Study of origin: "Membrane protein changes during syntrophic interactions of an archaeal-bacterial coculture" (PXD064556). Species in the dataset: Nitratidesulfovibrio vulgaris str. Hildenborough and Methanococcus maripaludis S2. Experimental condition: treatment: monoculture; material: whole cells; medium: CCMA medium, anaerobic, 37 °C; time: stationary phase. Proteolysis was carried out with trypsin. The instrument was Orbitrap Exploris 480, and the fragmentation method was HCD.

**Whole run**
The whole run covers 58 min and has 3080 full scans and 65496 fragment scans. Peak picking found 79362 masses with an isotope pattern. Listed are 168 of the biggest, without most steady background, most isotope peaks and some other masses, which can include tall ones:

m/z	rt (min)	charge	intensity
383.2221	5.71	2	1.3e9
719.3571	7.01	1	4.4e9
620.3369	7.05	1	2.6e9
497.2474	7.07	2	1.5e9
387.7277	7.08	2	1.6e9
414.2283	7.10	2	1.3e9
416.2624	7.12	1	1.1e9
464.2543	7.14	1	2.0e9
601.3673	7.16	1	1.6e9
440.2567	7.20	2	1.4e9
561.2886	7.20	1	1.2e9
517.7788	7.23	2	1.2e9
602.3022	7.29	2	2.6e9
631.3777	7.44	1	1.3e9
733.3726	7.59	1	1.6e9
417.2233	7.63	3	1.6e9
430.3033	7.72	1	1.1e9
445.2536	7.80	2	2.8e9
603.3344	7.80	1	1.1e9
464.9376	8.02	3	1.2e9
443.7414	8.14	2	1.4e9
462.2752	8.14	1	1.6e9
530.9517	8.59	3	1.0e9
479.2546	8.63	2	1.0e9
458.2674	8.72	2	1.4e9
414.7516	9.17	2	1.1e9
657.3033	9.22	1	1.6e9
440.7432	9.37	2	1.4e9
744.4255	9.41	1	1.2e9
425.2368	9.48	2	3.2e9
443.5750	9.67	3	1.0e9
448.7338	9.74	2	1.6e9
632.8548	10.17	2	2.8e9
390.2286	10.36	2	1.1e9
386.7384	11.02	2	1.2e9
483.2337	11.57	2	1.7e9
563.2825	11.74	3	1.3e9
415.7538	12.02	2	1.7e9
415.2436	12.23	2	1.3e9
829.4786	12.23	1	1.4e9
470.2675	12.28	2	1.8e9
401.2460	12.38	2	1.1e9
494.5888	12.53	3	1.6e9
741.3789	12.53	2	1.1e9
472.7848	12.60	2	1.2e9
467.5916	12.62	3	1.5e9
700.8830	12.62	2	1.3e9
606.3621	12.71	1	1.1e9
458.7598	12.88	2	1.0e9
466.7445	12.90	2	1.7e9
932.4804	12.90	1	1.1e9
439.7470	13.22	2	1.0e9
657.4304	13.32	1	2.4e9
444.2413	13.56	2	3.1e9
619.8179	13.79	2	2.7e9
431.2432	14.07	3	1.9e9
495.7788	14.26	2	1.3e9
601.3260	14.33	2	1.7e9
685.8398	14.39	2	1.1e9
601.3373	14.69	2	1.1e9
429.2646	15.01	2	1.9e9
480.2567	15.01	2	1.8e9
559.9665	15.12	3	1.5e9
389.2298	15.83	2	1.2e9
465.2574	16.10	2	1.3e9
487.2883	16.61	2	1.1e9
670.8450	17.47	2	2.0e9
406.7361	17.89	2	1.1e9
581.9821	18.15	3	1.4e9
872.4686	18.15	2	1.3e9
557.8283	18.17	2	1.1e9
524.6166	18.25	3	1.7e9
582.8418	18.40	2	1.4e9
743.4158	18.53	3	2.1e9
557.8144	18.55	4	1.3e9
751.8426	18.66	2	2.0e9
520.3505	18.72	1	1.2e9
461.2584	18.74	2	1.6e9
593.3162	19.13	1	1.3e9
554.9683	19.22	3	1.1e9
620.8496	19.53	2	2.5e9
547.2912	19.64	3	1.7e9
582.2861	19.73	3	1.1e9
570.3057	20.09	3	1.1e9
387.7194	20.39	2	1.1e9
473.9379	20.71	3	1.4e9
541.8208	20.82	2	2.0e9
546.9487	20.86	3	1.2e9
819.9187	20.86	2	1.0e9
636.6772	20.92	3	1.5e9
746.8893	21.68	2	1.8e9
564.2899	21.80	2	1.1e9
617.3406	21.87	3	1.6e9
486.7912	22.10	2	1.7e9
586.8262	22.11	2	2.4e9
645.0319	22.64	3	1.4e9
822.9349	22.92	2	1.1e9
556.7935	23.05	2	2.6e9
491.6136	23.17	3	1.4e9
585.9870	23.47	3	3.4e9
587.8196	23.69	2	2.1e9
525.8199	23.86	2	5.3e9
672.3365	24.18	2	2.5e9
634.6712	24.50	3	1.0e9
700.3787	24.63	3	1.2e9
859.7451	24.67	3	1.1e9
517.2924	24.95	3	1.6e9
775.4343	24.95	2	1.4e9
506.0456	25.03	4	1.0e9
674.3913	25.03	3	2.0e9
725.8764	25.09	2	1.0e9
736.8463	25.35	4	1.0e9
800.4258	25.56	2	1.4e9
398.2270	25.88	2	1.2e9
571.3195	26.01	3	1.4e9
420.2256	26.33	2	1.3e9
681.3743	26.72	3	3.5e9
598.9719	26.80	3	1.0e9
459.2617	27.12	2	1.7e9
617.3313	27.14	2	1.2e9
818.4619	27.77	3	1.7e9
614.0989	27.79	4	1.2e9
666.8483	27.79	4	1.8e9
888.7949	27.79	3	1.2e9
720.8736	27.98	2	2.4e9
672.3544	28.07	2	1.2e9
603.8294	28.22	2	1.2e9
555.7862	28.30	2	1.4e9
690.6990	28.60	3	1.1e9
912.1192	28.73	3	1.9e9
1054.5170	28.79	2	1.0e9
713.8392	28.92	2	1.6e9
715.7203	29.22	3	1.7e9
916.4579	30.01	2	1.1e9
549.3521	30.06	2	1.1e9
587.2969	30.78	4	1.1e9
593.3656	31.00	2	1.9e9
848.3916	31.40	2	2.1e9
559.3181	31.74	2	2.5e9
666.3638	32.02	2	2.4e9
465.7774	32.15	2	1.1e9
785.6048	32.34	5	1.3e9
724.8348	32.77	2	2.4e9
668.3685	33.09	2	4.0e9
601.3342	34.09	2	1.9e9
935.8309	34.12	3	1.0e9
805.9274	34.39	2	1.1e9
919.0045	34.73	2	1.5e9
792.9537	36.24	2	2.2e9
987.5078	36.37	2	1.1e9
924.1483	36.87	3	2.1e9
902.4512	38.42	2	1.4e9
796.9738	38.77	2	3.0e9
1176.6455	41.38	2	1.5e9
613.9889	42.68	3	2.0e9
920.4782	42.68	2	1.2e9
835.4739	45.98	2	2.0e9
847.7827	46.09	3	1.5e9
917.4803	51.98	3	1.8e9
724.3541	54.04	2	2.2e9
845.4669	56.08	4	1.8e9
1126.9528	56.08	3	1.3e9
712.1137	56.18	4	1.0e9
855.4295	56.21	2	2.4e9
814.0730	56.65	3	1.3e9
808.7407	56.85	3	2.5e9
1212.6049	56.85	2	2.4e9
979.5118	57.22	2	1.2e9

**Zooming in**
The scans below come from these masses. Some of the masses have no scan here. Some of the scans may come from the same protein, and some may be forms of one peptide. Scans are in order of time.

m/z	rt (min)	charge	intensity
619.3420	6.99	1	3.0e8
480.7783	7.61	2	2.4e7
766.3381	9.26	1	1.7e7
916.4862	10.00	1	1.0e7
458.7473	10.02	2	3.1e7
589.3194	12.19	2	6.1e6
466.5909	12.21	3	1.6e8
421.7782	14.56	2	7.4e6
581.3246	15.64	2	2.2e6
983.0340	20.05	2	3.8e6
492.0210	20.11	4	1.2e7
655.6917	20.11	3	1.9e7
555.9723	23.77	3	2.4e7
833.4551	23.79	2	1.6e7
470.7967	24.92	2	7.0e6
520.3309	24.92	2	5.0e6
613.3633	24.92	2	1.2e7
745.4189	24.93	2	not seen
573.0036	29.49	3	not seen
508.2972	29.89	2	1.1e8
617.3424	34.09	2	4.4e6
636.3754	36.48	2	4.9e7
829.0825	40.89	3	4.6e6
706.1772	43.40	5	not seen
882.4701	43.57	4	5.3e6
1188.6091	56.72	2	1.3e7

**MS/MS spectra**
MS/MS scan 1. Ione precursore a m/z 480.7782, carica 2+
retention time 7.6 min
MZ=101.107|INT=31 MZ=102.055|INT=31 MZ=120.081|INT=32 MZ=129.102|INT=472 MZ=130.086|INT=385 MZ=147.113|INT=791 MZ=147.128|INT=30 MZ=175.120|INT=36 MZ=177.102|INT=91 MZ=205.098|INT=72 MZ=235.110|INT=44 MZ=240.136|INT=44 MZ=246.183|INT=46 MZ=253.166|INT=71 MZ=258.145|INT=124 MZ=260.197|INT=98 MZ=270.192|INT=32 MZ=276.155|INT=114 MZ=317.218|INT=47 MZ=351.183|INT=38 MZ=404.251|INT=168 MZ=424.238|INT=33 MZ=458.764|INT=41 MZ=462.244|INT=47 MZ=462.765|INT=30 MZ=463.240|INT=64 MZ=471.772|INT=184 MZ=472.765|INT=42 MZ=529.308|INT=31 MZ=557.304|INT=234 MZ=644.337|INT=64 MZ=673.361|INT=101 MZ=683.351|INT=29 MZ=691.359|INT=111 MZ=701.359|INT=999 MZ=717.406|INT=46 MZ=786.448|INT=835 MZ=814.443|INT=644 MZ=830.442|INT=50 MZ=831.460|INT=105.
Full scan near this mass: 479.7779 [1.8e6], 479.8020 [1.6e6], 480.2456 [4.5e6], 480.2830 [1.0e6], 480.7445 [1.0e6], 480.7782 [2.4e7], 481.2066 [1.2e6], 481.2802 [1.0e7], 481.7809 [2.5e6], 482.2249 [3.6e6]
Possible sequences:
#1 IRTGESGIK | 0.99
Labelled peaks: 101.107 (imm K); 102.055 (imm E); 129.102 (y1-H2O); 130.086 (y1-NH3); 147.113 (y1); 253.166 (b2-NH3); 258.145 (y5-H2O++); 260.197 (y2); 270.192 (b2); 317.218 (y3); 351.183 (b7++); 404.251 (y4); 424.238 (y8++); 471.772 (parent-H2O++); 529.308 (a5); 557.304 (b5); 644.337 (b6); 673.361 (a7); 683.351 (b7-H2O); 691.359 (y7); 701.359 (b7); 786.448 (a8); 814.443 (b8); 830.442 (y8-NH3)

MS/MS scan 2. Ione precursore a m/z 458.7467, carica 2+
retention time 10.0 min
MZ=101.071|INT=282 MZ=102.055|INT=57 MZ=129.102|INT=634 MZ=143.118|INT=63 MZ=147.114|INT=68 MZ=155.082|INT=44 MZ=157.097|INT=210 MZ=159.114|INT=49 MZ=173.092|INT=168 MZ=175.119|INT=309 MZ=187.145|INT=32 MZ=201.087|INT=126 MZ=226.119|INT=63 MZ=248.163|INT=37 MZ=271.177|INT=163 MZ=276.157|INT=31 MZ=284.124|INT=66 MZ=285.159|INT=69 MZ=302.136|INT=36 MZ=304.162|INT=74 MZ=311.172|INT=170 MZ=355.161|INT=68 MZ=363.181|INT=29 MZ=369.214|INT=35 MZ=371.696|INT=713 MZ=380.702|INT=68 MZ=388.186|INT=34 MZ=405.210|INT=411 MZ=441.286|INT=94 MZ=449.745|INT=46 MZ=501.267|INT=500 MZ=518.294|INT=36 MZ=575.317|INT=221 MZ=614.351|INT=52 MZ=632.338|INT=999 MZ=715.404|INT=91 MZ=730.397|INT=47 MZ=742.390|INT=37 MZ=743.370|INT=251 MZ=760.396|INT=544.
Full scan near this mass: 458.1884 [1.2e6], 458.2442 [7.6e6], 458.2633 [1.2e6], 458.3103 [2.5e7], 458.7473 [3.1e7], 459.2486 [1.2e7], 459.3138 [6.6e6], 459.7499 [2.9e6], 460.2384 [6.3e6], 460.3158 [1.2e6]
Possible sequences:
#1 GVQGGITER | 0.99
Labelled peaks: 101.071 (imm Q); 102.055 (imm E); 129.102 (a2); 157.097 (b2); 175.119 (y1); 285.159 (b3); 304.162 (y2); 371.696 (y7-H2O++); 380.702 (y7++); 388.186 (y3-NH3); 405.210 (y3); 449.745 (parent-H2O++); 501.267 (y4-NH3); 518.294 (y4); 575.317 (y5); 632.338 (y6); 742.390 (y7-H2O); 743.370 (y7-NH3); 760.396 (y7)

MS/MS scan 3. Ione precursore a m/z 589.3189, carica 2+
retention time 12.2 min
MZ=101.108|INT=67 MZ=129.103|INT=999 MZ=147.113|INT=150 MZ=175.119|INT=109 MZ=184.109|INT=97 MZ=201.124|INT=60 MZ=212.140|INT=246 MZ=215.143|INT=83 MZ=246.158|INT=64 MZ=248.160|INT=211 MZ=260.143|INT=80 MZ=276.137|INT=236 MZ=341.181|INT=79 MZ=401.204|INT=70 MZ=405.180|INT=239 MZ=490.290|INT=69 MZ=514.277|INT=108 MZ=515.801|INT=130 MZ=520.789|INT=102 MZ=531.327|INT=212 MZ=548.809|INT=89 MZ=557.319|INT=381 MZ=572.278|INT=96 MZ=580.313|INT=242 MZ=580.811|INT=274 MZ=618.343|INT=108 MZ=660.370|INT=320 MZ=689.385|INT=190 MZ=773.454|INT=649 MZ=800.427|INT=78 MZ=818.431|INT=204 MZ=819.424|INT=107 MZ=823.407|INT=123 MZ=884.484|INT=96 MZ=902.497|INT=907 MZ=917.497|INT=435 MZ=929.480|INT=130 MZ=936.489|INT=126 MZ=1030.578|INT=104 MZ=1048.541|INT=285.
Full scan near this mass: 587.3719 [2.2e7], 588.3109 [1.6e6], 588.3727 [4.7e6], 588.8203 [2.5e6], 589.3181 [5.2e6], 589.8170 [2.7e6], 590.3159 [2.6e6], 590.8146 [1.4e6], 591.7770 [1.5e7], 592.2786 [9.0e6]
Possible sequences:
#1 M(+15.99)KELETAIAR | 0.99
Labelled peaks: 101.108 (imm K); 175.119 (y1); 212.140 (b2-CH4SO); 246.158 (y2); 276.137 (b2); 341.181 (b3-CH4SO); 405.180 (b3); 515.801 (y9++); 531.327 (y5); 557.319 (parent-CH4SO++); 580.313 (parent-H2O++); 580.811 (parent-NH3++); 660.370 (y6); 773.454 (y7); 884.484 (y8-H2O); 902.497 (y8); 1030.578 (y9)

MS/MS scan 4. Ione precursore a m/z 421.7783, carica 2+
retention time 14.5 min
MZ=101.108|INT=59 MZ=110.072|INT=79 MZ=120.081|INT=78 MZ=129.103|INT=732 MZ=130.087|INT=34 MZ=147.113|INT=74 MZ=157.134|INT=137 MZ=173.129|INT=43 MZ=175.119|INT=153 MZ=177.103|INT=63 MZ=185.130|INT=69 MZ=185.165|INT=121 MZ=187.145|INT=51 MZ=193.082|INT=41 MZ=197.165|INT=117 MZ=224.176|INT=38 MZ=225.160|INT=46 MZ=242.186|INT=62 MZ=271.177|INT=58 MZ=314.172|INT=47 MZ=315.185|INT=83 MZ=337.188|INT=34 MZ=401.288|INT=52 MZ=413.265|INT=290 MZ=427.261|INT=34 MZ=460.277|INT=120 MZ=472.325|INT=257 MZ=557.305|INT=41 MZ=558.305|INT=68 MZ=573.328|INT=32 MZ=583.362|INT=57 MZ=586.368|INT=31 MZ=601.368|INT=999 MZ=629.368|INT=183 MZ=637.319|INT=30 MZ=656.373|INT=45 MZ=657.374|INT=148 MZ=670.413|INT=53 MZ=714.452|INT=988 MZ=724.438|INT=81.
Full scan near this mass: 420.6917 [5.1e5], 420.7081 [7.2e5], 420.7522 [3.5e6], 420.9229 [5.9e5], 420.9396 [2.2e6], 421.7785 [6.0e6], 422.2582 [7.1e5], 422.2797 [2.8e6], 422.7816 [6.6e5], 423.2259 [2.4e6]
Possible sequences:
#1 KIEAIIR | 0.85
#2 KLEAIIR | 0.15
These differ only by I and L, which have the same mass.
Labelled peaks (best match): 101.108 (a1); 157.134 (int. AI-CO); 175.119 (y1); 185.130 (int. AI); 224.176 (b2-H2O); 225.160 (b2-NH3); 242.186 (b2); 271.177 (y2-NH3); 314.172 (int. IEA); 401.288 (y3); 413.265 (parent-NH3++); 472.325 (y4); 583.362 (y5-H2O); 601.368 (y5); 714.452 (y6)

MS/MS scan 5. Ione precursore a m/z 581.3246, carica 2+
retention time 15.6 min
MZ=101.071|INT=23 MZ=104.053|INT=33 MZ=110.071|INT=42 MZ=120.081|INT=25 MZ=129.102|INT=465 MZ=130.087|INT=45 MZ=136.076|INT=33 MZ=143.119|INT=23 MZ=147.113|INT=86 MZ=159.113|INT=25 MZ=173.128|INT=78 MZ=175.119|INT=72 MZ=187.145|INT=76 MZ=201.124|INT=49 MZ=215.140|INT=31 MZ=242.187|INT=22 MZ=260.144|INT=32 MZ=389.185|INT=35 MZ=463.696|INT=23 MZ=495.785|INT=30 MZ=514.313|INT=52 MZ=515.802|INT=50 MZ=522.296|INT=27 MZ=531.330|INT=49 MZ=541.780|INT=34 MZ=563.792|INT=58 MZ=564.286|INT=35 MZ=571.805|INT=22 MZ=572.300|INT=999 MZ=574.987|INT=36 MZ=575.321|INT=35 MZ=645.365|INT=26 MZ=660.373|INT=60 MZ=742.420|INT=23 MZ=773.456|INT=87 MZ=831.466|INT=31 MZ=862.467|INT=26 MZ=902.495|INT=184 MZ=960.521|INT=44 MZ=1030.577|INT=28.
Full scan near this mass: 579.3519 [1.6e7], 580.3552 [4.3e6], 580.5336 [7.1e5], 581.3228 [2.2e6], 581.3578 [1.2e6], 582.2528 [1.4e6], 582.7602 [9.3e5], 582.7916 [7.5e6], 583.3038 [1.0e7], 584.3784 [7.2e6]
Relative to scan 3, the neutral mass is about 15.99 Da lighter. Recurring here: that scan's y1, y5, y6, y7, y8, y9 and y9++. Moved by the same mass: that scan's b2 to 260.144, b3 to 389.185.
Possible sequences:
#1 MKELETAIAR | 0.90
Labelled peaks: 104.053 (imm M); 175.119 (y1); 260.144 (b2); 389.185 (b3); 515.802 (y9++); 531.330 (y5); 660.373 (y6); 773.456 (y7); 902.495 (y8); 1030.577 (y9)

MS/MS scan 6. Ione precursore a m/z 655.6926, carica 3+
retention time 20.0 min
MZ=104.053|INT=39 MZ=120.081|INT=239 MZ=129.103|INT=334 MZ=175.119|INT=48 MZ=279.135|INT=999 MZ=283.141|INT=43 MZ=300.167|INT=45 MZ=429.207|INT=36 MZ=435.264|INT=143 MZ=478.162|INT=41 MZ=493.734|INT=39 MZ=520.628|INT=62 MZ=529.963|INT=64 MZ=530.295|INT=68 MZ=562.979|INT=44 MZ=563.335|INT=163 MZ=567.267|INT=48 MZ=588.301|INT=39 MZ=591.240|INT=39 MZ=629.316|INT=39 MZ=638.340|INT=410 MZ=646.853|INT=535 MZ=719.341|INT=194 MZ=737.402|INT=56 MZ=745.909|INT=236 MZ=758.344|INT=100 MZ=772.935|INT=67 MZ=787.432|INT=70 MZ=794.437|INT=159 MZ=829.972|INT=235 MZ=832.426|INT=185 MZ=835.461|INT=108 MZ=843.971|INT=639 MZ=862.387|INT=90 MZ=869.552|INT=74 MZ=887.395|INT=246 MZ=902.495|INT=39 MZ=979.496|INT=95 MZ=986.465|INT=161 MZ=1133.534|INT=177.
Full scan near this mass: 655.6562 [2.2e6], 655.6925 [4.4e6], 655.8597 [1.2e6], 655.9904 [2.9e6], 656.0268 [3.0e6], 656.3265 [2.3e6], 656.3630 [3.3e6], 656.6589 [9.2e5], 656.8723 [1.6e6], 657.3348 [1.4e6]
Possible sequences:
#1 NGKEVEHRKEIGLPVPY | 0.90
Labelled peaks: 279.135 (y2); 283.141 (b3-NH3); 300.167 (b3); 429.207 (b4); 737.402 (b13-NH3++); 745.909 (b13++); 794.437 (b14++); 835.461 (b15-NH3++); 843.971 (b15++)

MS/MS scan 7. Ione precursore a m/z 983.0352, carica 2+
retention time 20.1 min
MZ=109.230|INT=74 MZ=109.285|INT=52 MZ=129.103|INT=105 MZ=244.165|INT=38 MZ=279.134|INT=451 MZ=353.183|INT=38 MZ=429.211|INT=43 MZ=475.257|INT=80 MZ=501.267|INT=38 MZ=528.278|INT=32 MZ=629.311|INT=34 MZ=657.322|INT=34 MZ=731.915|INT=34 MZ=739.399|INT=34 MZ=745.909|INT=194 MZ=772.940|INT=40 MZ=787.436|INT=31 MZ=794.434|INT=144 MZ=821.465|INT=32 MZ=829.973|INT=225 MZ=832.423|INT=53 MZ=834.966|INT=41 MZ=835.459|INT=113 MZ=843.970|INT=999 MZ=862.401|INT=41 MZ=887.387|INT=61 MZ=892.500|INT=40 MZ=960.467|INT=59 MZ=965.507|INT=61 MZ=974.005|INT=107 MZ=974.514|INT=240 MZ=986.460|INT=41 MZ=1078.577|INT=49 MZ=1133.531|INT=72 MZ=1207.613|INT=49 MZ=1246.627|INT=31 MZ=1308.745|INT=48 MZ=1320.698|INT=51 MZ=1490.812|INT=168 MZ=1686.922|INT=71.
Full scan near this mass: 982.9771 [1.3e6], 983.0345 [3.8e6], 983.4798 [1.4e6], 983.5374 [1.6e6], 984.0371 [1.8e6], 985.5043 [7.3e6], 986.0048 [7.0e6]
The same neutral mass as scan 6, at another charge and at about the same time. Shared peaks include scan 6's b4, b13++, b14++, b15++ and y2.
Possible sequences:
#1 NGKEVEHRKEIGLPVPY | 0.99
Labelled peaks: 279.134 (y2); 429.211 (b4); 475.257 (y4); 528.278 (b5); 657.322 (b6); 745.909 (b13++); 794.434 (b14++); 834.966 (b15-H2O++); 835.459 (b15-NH3++); 843.970 (b15++); 892.500 (b16++); 974.514 (parent-NH3++); 1078.577 (b9); 1207.613 (b10); 1308.745 (y11); 1320.698 (b11); 1490.812 (b13); 1686.922 (b15)

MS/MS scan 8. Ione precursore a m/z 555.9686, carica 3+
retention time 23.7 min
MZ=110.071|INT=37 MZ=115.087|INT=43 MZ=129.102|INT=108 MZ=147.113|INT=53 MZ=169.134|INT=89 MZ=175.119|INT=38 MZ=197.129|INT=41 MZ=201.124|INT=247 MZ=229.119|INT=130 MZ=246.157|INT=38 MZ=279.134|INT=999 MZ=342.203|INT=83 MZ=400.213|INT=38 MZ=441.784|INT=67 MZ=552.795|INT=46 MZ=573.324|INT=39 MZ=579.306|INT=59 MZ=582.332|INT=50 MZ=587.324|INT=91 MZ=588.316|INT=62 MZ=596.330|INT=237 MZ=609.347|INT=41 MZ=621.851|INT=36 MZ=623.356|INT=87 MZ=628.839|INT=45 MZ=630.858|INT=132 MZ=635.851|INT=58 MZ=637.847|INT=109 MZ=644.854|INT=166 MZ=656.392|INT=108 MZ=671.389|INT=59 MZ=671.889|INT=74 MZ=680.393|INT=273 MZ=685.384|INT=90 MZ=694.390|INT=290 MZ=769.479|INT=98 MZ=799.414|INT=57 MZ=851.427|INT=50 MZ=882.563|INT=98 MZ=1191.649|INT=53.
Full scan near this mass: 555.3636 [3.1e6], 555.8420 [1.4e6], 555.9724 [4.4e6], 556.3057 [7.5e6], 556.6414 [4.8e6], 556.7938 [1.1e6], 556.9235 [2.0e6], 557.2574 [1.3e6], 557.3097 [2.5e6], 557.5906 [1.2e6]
Relative to scan 7, this peptide measures about 299.17 Da lighter. Shared peaks include scan 7's y2. Shifted by that mass, divided by the ion's charge: scan 7's b13 to 1191.649 (b10 here), b13++ to 596.330 (b10++ here), b14++ to 644.854 (b11++ here), b15++ to 694.390 (b12++ here).
Possible sequences:
#1 EVEHRKEIGLPVPY | 0.90
Labelled peaks: 110.071 (imm H); 169.134 (int. PV-CO); 197.129 (int. PV); 201.124 (a2); 229.119 (b2); 279.134 (y2); 587.324 (b10-H2O++); 596.330 (b10++); 635.851 (b11-H2O++); 644.854 (b11++); 685.384 (b12-H2O++); 694.390 (b12++); 1191.649 (b10)
Probable second peptide in the scan: DILIHLMKK/2 at m/z 555.84, with 147.113 (y1); 342.203 (b3); 656.392 (y5); 769.479 (y6); 882.563 (y7)

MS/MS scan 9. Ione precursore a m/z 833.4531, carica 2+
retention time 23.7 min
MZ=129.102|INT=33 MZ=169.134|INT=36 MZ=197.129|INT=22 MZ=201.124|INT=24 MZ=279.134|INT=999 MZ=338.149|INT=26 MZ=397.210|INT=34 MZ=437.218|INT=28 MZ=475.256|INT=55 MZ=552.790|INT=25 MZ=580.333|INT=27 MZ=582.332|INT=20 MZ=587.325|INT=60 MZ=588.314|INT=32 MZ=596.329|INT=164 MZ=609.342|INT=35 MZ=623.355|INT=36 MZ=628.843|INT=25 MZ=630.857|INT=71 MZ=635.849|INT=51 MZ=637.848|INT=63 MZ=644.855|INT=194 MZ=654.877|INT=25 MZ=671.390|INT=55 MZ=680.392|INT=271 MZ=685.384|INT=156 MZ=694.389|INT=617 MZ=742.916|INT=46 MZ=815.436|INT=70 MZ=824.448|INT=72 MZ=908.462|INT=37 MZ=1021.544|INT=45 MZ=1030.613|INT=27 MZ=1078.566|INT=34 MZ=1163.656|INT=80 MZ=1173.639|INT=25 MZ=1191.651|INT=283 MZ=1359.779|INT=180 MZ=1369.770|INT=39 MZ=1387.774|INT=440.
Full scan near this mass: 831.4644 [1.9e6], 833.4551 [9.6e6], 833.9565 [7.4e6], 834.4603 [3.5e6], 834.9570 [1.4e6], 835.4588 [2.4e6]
Same neutral mass as scan 8, in a different charge state and at about the same time. The peaks in common include scan 8's b10, b10++, b11++, b12++ and y2.
Possible sequences:
#1 EVEHRKEIGLPVPY | 0.99
Labelled peaks: 169.134 (int. PV-CO); 197.129 (int. PV); 201.124 (a2); 279.134 (y2); 475.256 (y4); 587.325 (b10-H2O++); 596.329 (b10++); 635.849 (b11-H2O++); 644.855 (b11++); 654.877 (y11++); 685.384 (b12-H2O++); 694.389 (b12++); 742.916 (b13++); 824.448 (parent-H2O++); 908.462 (b7); 1021.544 (b8); 1078.566 (b9); 1163.656 (a10); 1173.639 (b10-H2O); 1191.651 (b10); 1359.779 (a12); 1369.770 (b12-H2O); 1387.774 (b12)

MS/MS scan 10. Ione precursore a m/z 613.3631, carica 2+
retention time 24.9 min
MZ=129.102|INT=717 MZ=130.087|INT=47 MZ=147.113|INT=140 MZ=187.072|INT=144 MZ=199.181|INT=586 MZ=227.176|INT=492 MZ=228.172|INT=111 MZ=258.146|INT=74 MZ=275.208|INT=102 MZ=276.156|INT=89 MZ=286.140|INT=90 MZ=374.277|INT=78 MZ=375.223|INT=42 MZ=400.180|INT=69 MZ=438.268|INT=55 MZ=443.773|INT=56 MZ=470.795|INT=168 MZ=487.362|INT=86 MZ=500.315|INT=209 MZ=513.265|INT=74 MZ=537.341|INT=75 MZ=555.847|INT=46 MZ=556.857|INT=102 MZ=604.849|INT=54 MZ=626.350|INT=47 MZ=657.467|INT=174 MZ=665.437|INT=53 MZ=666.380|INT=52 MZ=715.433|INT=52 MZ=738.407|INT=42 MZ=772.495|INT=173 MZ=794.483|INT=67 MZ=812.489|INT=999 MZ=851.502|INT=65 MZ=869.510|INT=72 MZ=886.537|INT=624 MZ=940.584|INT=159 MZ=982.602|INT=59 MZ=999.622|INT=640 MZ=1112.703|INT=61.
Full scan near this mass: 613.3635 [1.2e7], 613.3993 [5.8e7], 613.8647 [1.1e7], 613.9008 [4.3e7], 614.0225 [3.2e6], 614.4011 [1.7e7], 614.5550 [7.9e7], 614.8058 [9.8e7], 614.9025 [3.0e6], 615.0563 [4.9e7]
Possible sequences:
#1 DAVKPGLGLVEK | 0.99
Labelled peaks: 129.102 (y1-H2O); 130.087 (y1-NH3); 147.113 (y1); 187.072 (b2); 258.146 (a3); 276.156 (y2); 286.140 (b3); 375.223 (y3); 438.268 (int. PGLGL); 470.795 (y9++); 537.341 (int. PGLGLV); 555.847 (y11++); 604.849 (parent-NH3++); 715.433 (y7); 738.407 (b8); 794.483 (y8-H2O); 812.489 (y8); 851.502 (b9); 940.584 (y9)

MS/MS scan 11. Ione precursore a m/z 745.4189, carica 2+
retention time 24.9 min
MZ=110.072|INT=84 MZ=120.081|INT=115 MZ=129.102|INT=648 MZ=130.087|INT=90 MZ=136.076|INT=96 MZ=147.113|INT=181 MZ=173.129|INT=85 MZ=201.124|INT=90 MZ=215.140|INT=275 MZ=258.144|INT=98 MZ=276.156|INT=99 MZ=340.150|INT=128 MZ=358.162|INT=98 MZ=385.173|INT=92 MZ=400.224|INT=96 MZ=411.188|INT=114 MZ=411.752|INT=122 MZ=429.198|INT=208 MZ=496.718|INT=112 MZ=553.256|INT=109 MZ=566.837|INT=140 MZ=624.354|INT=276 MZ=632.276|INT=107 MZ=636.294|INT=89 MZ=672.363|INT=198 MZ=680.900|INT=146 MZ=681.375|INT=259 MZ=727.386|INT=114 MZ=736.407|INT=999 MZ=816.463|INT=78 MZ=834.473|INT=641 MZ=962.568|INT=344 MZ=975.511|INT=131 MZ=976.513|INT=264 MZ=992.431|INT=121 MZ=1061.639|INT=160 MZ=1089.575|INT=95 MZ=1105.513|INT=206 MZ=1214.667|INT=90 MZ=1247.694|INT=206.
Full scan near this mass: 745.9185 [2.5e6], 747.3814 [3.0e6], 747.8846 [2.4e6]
Possible sequences: unassigned

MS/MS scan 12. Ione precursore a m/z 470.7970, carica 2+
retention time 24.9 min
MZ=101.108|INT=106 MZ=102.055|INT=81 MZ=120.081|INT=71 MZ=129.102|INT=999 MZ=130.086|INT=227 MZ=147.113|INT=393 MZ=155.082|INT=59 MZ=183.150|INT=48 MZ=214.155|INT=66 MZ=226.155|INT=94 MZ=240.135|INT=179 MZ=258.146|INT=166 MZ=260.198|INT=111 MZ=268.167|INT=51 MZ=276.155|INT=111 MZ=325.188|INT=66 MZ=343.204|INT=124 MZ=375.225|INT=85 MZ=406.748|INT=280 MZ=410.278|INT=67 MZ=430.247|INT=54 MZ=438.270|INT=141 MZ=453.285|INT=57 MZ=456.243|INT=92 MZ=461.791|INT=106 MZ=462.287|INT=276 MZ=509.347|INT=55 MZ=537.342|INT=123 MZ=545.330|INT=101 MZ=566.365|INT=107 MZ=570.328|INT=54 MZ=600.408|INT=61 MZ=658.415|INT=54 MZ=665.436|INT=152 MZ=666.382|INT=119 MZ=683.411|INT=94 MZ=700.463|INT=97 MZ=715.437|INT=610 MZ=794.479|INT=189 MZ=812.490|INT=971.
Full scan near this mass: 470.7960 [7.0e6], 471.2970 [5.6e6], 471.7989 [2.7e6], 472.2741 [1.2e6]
Relative to scan 10, the neutral mass is about 285.13 Da lighter. The two peak together, so the shorter may have broken off the longer in the ion source. The peaks in common include that scan's y1, y2, y3, y7 and y8. Shifted by that mass: scan 10's b8 to 453.285 (b5 here), b9 to 566.365 (b6 here).
Possible sequences:
#1 KPGLGLVEK | 0.99
Labelled peaks: 101.108 (a1); 102.055 (imm E); 129.102 (y1-H2O); 130.086 (y1-NH3); 147.113 (y1); 155.082 (int. PG); 226.155 (b2); 258.146 (y2-H2O); 268.167 (int. PGL); 276.155 (y2); 325.188 (int. PGLG); 375.225 (y3); 406.748 (y8++); 438.270 (int. PGLGL); 453.285 (b5); 461.791 (parent-H2O++); 462.287 (parent-NH3++); 537.342 (int. PGLGLV); 545.330 (y5); 566.365 (b6); 658.415 (y6); 665.436 (b7); 715.437 (y7); 794.479 (b8); 812.490 (y8)

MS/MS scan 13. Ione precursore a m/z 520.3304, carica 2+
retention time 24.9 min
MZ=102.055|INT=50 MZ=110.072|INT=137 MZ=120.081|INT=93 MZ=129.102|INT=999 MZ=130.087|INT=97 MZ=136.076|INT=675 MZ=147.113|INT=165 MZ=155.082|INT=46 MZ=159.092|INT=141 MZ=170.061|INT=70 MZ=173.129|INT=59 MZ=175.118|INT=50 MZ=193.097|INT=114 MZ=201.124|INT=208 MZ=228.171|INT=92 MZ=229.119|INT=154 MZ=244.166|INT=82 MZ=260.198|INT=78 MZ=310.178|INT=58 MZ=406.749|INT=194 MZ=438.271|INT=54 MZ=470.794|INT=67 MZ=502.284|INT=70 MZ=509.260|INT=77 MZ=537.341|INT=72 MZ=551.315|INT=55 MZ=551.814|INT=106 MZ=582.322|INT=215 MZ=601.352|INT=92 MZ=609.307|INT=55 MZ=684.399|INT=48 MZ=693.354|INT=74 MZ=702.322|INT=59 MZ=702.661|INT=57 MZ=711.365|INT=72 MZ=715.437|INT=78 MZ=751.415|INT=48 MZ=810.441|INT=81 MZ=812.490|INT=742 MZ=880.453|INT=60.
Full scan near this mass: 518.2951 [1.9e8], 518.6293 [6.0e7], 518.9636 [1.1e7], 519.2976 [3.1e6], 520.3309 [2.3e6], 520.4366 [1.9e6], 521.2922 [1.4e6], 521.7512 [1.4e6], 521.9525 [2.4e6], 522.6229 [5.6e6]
Compared with scan 12, this peptide measures about 99.07 Da heavier. The two peak together, so the shorter may have broken off the longer in the ion source. The peaks in common include scan 12's y1, y7, y8 and y8++.
Possible sequences:
#1 VKPGLGLVEK | 0.85
Labelled peaks: 102.055 (imm E); 129.102 (y1-H2O); 130.087 (y1-NH3); 147.113 (y1); 228.171 (b2); 406.749 (y8++); 438.271 (b9-H2O++); 470.794 (y9++); 537.341 (int. PGLGLV); 715.437 (y7); 812.490 (y8)

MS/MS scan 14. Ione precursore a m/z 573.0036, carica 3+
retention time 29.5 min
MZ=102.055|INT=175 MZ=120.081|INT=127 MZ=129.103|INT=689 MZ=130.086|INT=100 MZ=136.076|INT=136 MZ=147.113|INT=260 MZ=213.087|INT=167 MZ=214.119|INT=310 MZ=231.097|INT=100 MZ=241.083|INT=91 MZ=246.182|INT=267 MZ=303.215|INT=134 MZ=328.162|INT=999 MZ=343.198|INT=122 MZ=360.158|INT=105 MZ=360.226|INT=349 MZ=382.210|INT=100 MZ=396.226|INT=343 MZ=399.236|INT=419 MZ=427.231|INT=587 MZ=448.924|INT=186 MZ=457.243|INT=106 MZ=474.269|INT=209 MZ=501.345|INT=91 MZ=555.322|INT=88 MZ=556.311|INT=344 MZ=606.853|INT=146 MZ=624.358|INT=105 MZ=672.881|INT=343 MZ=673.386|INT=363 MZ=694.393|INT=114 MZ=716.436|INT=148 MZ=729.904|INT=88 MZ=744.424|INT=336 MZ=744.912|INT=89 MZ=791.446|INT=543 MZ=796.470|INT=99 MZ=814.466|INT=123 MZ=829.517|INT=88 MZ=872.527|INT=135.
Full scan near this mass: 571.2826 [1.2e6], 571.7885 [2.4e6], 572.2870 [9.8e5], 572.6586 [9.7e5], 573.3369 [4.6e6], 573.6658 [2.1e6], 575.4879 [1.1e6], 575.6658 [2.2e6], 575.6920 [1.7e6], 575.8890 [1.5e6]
Possible sequences: unassigned

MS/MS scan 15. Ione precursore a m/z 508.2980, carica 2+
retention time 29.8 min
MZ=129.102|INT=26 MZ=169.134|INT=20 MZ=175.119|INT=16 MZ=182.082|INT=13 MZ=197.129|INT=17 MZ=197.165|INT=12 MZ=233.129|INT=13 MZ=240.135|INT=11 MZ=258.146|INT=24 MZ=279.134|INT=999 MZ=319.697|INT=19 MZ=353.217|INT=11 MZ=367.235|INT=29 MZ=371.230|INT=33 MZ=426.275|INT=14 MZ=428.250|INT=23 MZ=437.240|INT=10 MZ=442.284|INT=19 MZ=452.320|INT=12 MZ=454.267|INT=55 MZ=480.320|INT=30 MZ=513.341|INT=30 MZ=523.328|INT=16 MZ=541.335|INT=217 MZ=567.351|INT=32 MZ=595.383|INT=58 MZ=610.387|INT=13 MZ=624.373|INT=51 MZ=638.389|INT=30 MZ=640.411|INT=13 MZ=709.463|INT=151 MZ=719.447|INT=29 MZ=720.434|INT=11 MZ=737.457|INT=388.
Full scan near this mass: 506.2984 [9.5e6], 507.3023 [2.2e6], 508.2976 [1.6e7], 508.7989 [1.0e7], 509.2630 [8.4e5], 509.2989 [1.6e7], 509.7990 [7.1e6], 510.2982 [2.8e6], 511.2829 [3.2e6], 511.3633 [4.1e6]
Compared with scan 8, the neutral mass is about 650.30 Da lighter. Shared peaks include scan 8's y2. Moved by the same mass, divided by the ion's charge: that scan's b10 to 541.335 (b5 here), b11++ to 319.697 (b6++ here).
Possible sequences:
#1 KEIGLPVPY | 0.75
#2 KELGLPVPY | 0.25
These differ only by I and L, which have the same mass.
Labelled peaks (best match): 169.134 (int. PV-CO); 182.082 (y1); 197.129 (int. PV); 240.135 (b2-H2O); 258.146 (b2); 279.134 (y2); 319.697 (b6++); 353.217 (b3-H2O); 367.235 (int. GLPV); 371.230 (b3); 428.250 (b4); 513.341 (a5); 523.328 (b5-H2O); 541.335 (b5); 638.389 (b6); 709.463 (a7); 719.447 (b7-H2O); 720.434 (b7-NH3); 737.457 (b7)

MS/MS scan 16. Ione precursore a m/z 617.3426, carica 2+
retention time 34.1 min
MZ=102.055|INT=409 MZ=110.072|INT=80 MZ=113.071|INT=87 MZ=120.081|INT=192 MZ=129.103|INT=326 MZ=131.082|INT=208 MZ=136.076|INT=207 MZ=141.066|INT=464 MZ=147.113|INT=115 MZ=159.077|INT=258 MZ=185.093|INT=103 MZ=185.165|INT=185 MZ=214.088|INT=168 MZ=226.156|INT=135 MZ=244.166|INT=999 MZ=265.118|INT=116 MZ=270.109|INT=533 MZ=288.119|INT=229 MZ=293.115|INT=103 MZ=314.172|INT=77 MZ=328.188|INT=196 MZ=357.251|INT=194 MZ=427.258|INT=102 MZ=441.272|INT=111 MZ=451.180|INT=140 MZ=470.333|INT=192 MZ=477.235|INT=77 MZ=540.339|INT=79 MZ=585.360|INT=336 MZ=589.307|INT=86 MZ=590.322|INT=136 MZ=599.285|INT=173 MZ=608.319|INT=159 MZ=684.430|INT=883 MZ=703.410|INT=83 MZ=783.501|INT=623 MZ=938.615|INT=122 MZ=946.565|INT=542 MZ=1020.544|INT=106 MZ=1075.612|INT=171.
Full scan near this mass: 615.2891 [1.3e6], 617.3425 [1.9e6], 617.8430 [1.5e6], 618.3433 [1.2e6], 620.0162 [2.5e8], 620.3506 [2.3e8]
Possible sequences:
#1 GTEYVVDLLPK | 0.99
Labelled peaks: 102.055 (imm E); 129.103 (y1-H2O); 131.082 (a2); 136.076 (imm Y); 141.066 (b2-H2O); 147.113 (y1); 159.077 (b2); 226.156 (y2-H2O); 244.166 (y2); 265.118 (int. EY-CO); 270.109 (b3-H2O); 288.119 (b3); 293.115 (int. EY); 314.172 (int. VVD); 328.188 (int. VDL); 357.251 (y3); 427.258 (int. VVDL); 441.272 (int. VDLL); 451.180 (b4); 470.333 (y4); 477.235 (int. YVVD); 585.360 (y5); 684.430 (y6); 783.501 (y7); 946.565 (y8); 1075.612 (y9)

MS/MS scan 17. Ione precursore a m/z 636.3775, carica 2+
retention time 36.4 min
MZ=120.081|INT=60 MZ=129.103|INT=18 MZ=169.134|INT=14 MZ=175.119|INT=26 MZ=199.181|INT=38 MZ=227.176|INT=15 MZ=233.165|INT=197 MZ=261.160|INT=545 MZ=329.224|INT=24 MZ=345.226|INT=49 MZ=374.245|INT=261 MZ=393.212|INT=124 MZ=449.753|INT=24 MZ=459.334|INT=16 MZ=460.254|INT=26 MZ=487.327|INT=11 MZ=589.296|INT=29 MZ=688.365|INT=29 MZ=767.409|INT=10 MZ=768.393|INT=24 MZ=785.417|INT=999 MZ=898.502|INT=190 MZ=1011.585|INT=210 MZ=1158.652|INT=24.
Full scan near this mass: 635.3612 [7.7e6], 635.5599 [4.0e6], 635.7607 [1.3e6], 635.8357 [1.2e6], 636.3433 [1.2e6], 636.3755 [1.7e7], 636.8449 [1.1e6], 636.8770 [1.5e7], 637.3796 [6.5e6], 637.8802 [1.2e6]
Possible sequences:
#1 IFIIPVEDAVR | 0.99
Labelled peaks: 120.081 (imm F); 175.119 (y1); 199.181 (int. II-CO); 227.176 (int. II); 233.165 (a2); 261.160 (b2); 345.226 (y3); 374.245 (b3); 393.212 (y7++); 449.753 (y8++); 459.334 (a4); 460.254 (y4); 487.327 (b4); 589.296 (y5); 688.365 (y6); 767.409 (y7-H2O); 768.393 (y7-NH3); 785.417 (y7); 898.502 (y8); 1011.585 (y9); 1158.652 (y10)

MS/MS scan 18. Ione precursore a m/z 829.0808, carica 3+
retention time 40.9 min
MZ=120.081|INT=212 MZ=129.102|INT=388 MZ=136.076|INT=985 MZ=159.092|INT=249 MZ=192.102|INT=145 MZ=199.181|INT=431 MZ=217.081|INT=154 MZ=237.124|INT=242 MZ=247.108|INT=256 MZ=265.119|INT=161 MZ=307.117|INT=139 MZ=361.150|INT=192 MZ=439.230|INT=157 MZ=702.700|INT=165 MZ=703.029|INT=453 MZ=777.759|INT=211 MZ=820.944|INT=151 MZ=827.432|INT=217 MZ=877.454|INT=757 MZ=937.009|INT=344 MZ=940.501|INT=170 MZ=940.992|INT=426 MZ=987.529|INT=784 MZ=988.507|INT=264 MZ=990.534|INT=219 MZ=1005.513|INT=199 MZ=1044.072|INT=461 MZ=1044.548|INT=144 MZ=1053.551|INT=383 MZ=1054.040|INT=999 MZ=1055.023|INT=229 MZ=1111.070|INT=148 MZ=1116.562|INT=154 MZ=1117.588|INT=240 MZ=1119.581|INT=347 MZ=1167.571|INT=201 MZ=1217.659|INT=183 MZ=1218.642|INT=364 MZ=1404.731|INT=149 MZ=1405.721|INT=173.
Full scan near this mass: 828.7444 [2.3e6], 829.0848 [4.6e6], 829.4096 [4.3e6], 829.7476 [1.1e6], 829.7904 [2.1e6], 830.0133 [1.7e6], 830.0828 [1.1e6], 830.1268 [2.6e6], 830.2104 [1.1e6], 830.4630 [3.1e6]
Possible sequences: unassigned
Seems to contain ions of: YTNPEGGLFTWVELPEKYNAR/3 at m/z 828.75, with 265.119 (b2); 877.454 (y7); 990.534 (y8); 1119.581 (y9); 1218.642 (y10); 1404.731 (y11)

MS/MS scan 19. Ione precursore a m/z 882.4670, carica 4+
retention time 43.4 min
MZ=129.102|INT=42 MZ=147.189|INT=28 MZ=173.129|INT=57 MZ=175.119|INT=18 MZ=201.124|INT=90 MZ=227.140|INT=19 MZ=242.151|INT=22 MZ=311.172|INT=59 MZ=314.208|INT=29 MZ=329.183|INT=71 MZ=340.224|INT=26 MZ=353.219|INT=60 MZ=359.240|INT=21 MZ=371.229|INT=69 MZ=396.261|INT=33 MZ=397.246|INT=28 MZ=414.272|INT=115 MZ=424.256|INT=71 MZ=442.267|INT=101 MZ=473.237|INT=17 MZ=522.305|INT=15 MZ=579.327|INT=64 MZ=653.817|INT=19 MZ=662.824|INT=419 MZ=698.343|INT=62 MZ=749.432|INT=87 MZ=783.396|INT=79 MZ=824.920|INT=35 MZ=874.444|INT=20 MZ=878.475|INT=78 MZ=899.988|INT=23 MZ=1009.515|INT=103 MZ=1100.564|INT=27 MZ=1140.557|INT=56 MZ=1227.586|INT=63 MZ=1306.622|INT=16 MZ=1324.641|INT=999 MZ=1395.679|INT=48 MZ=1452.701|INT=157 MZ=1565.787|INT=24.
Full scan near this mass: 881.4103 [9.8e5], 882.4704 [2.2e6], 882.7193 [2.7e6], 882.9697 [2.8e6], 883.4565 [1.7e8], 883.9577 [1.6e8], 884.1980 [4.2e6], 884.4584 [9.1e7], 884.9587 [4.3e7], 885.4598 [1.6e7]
Possible sequences:
#1 VKLEMVVDDKDIDEVITIIRENAETGKPGDGK | 0.60
Labelled peaks: 129.102 (y1-H2O); 227.140 (b4-NH3++); 473.237 (y5); 579.327 (b10++); 899.988 (y17++); 1100.564 (y30+++)

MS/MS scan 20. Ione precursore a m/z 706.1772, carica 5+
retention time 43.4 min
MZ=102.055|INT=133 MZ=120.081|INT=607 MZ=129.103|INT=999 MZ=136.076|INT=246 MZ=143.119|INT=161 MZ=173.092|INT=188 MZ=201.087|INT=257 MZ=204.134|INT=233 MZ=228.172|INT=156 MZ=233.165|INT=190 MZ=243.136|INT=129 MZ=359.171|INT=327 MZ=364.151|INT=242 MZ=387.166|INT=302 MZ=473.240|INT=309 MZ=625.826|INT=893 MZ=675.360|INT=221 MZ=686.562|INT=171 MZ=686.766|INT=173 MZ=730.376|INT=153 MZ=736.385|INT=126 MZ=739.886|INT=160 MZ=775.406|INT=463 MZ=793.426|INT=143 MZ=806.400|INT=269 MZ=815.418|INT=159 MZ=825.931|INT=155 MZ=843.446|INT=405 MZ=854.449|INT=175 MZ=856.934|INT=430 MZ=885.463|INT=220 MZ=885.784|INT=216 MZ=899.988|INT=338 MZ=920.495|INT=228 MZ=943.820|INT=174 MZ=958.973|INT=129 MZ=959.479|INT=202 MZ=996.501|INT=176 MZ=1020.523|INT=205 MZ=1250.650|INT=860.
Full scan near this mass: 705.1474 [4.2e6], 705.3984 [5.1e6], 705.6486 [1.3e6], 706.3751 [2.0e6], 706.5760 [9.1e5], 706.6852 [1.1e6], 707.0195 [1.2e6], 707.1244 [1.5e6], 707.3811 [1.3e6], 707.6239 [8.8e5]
Possible sequences:
#1 VKLEMVVDDKDIDEVITIIRENAETGKPGDGK | 0.90
Labelled peaks: 102.055 (imm E); 129.103 (y1-H2O); 204.134 (y2); 228.172 (b2); 473.240 (y5); 736.385 (y14++); 806.400 (b14-H2O++); 815.418 (b14++); 843.446 (y16++); 899.988 (y17++); 959.479 (y10)

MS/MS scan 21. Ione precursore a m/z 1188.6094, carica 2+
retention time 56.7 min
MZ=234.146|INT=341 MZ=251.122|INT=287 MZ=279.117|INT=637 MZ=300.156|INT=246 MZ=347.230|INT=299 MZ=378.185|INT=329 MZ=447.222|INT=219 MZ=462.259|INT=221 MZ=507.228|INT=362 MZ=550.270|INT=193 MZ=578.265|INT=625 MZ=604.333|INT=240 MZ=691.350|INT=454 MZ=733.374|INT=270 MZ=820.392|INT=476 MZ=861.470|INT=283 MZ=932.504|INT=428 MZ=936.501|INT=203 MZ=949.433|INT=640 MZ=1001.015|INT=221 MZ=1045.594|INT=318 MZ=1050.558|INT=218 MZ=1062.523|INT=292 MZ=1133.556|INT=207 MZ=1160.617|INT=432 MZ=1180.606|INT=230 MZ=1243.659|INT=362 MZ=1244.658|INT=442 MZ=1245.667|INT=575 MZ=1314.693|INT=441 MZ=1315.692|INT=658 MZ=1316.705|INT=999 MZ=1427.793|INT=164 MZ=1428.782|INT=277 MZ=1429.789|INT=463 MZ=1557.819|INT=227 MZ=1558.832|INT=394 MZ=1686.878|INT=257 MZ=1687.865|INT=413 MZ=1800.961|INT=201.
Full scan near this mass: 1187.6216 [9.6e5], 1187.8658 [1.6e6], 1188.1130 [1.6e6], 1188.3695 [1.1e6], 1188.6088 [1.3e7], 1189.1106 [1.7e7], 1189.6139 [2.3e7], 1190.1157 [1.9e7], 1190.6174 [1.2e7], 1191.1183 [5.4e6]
Possible sequences: no peptide assigned

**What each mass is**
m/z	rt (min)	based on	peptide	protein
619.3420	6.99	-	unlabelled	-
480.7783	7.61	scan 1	IRTGESGIK	glnK1
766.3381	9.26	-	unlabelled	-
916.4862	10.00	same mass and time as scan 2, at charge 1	GVQGGITER	glnK1
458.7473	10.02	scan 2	GVQGGITER	glnK1
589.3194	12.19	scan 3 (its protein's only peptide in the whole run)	M(+15.99)KELETAIAR	CBS domain (Q6LYX2) (rests on one peptide)
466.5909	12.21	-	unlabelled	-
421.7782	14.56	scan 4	KIEAIIR	glnK1
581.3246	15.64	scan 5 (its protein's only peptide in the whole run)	MKELETAIAR	CBS domain (Q6LYX2) (rests on one peptide)
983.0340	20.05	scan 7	NGKEVEHRKEIGLPVPY	fruB
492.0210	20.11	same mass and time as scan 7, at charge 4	NGKEVEHRKEIGLPVPY	fruB
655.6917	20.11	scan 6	NGKEVEHRKEIGLPVPY	fruB
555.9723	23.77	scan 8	EVEHRKEIGLPVPY	fruB
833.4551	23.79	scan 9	EVEHRKEIGLPVPY	fruB
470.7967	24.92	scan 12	KPGLGLVEK	fruB
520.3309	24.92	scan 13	VKPGLGLVEK	fruB
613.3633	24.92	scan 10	DAVKPGLGLVEK	fruB
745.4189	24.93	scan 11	unlabelled	-
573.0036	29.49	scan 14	unlabelled	-
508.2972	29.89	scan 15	KEIGLPVPY (I or L uncertain)	fruB
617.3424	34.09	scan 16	GTEYVVDLLPK	glnK1
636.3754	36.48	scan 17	IFIIPVEDAVR	glnK1
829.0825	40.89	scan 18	unlabelled	-
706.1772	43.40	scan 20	VKLEMVVDDKDIDEVITIIRENAETGKPGDGK	glnK1
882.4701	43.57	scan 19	VKLEMVVDDKDIDEVITIIRENAETGKPGDGK (uncertain)	glnK1, if the peptide is right
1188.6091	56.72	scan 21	unlabelled	-

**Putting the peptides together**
- Scans 1, 2, 4, 16, 17 and 20: 6 peptides of Nitrogen regulatory protein P-II (glnK1, Q6M153). These scans cover residues 3-9, 37-45 and 48-110 of its 112 residues. Scan 19 may belong here too.
- Scans 6, 7, 8, 9, 10, 12, 13 and 15: 6 peptides of Coenzyme F420 hydrogenase subunit beta (fruB, Q6LXG6). These scans cover residues 246-257 and 266-282 of its 282 residues.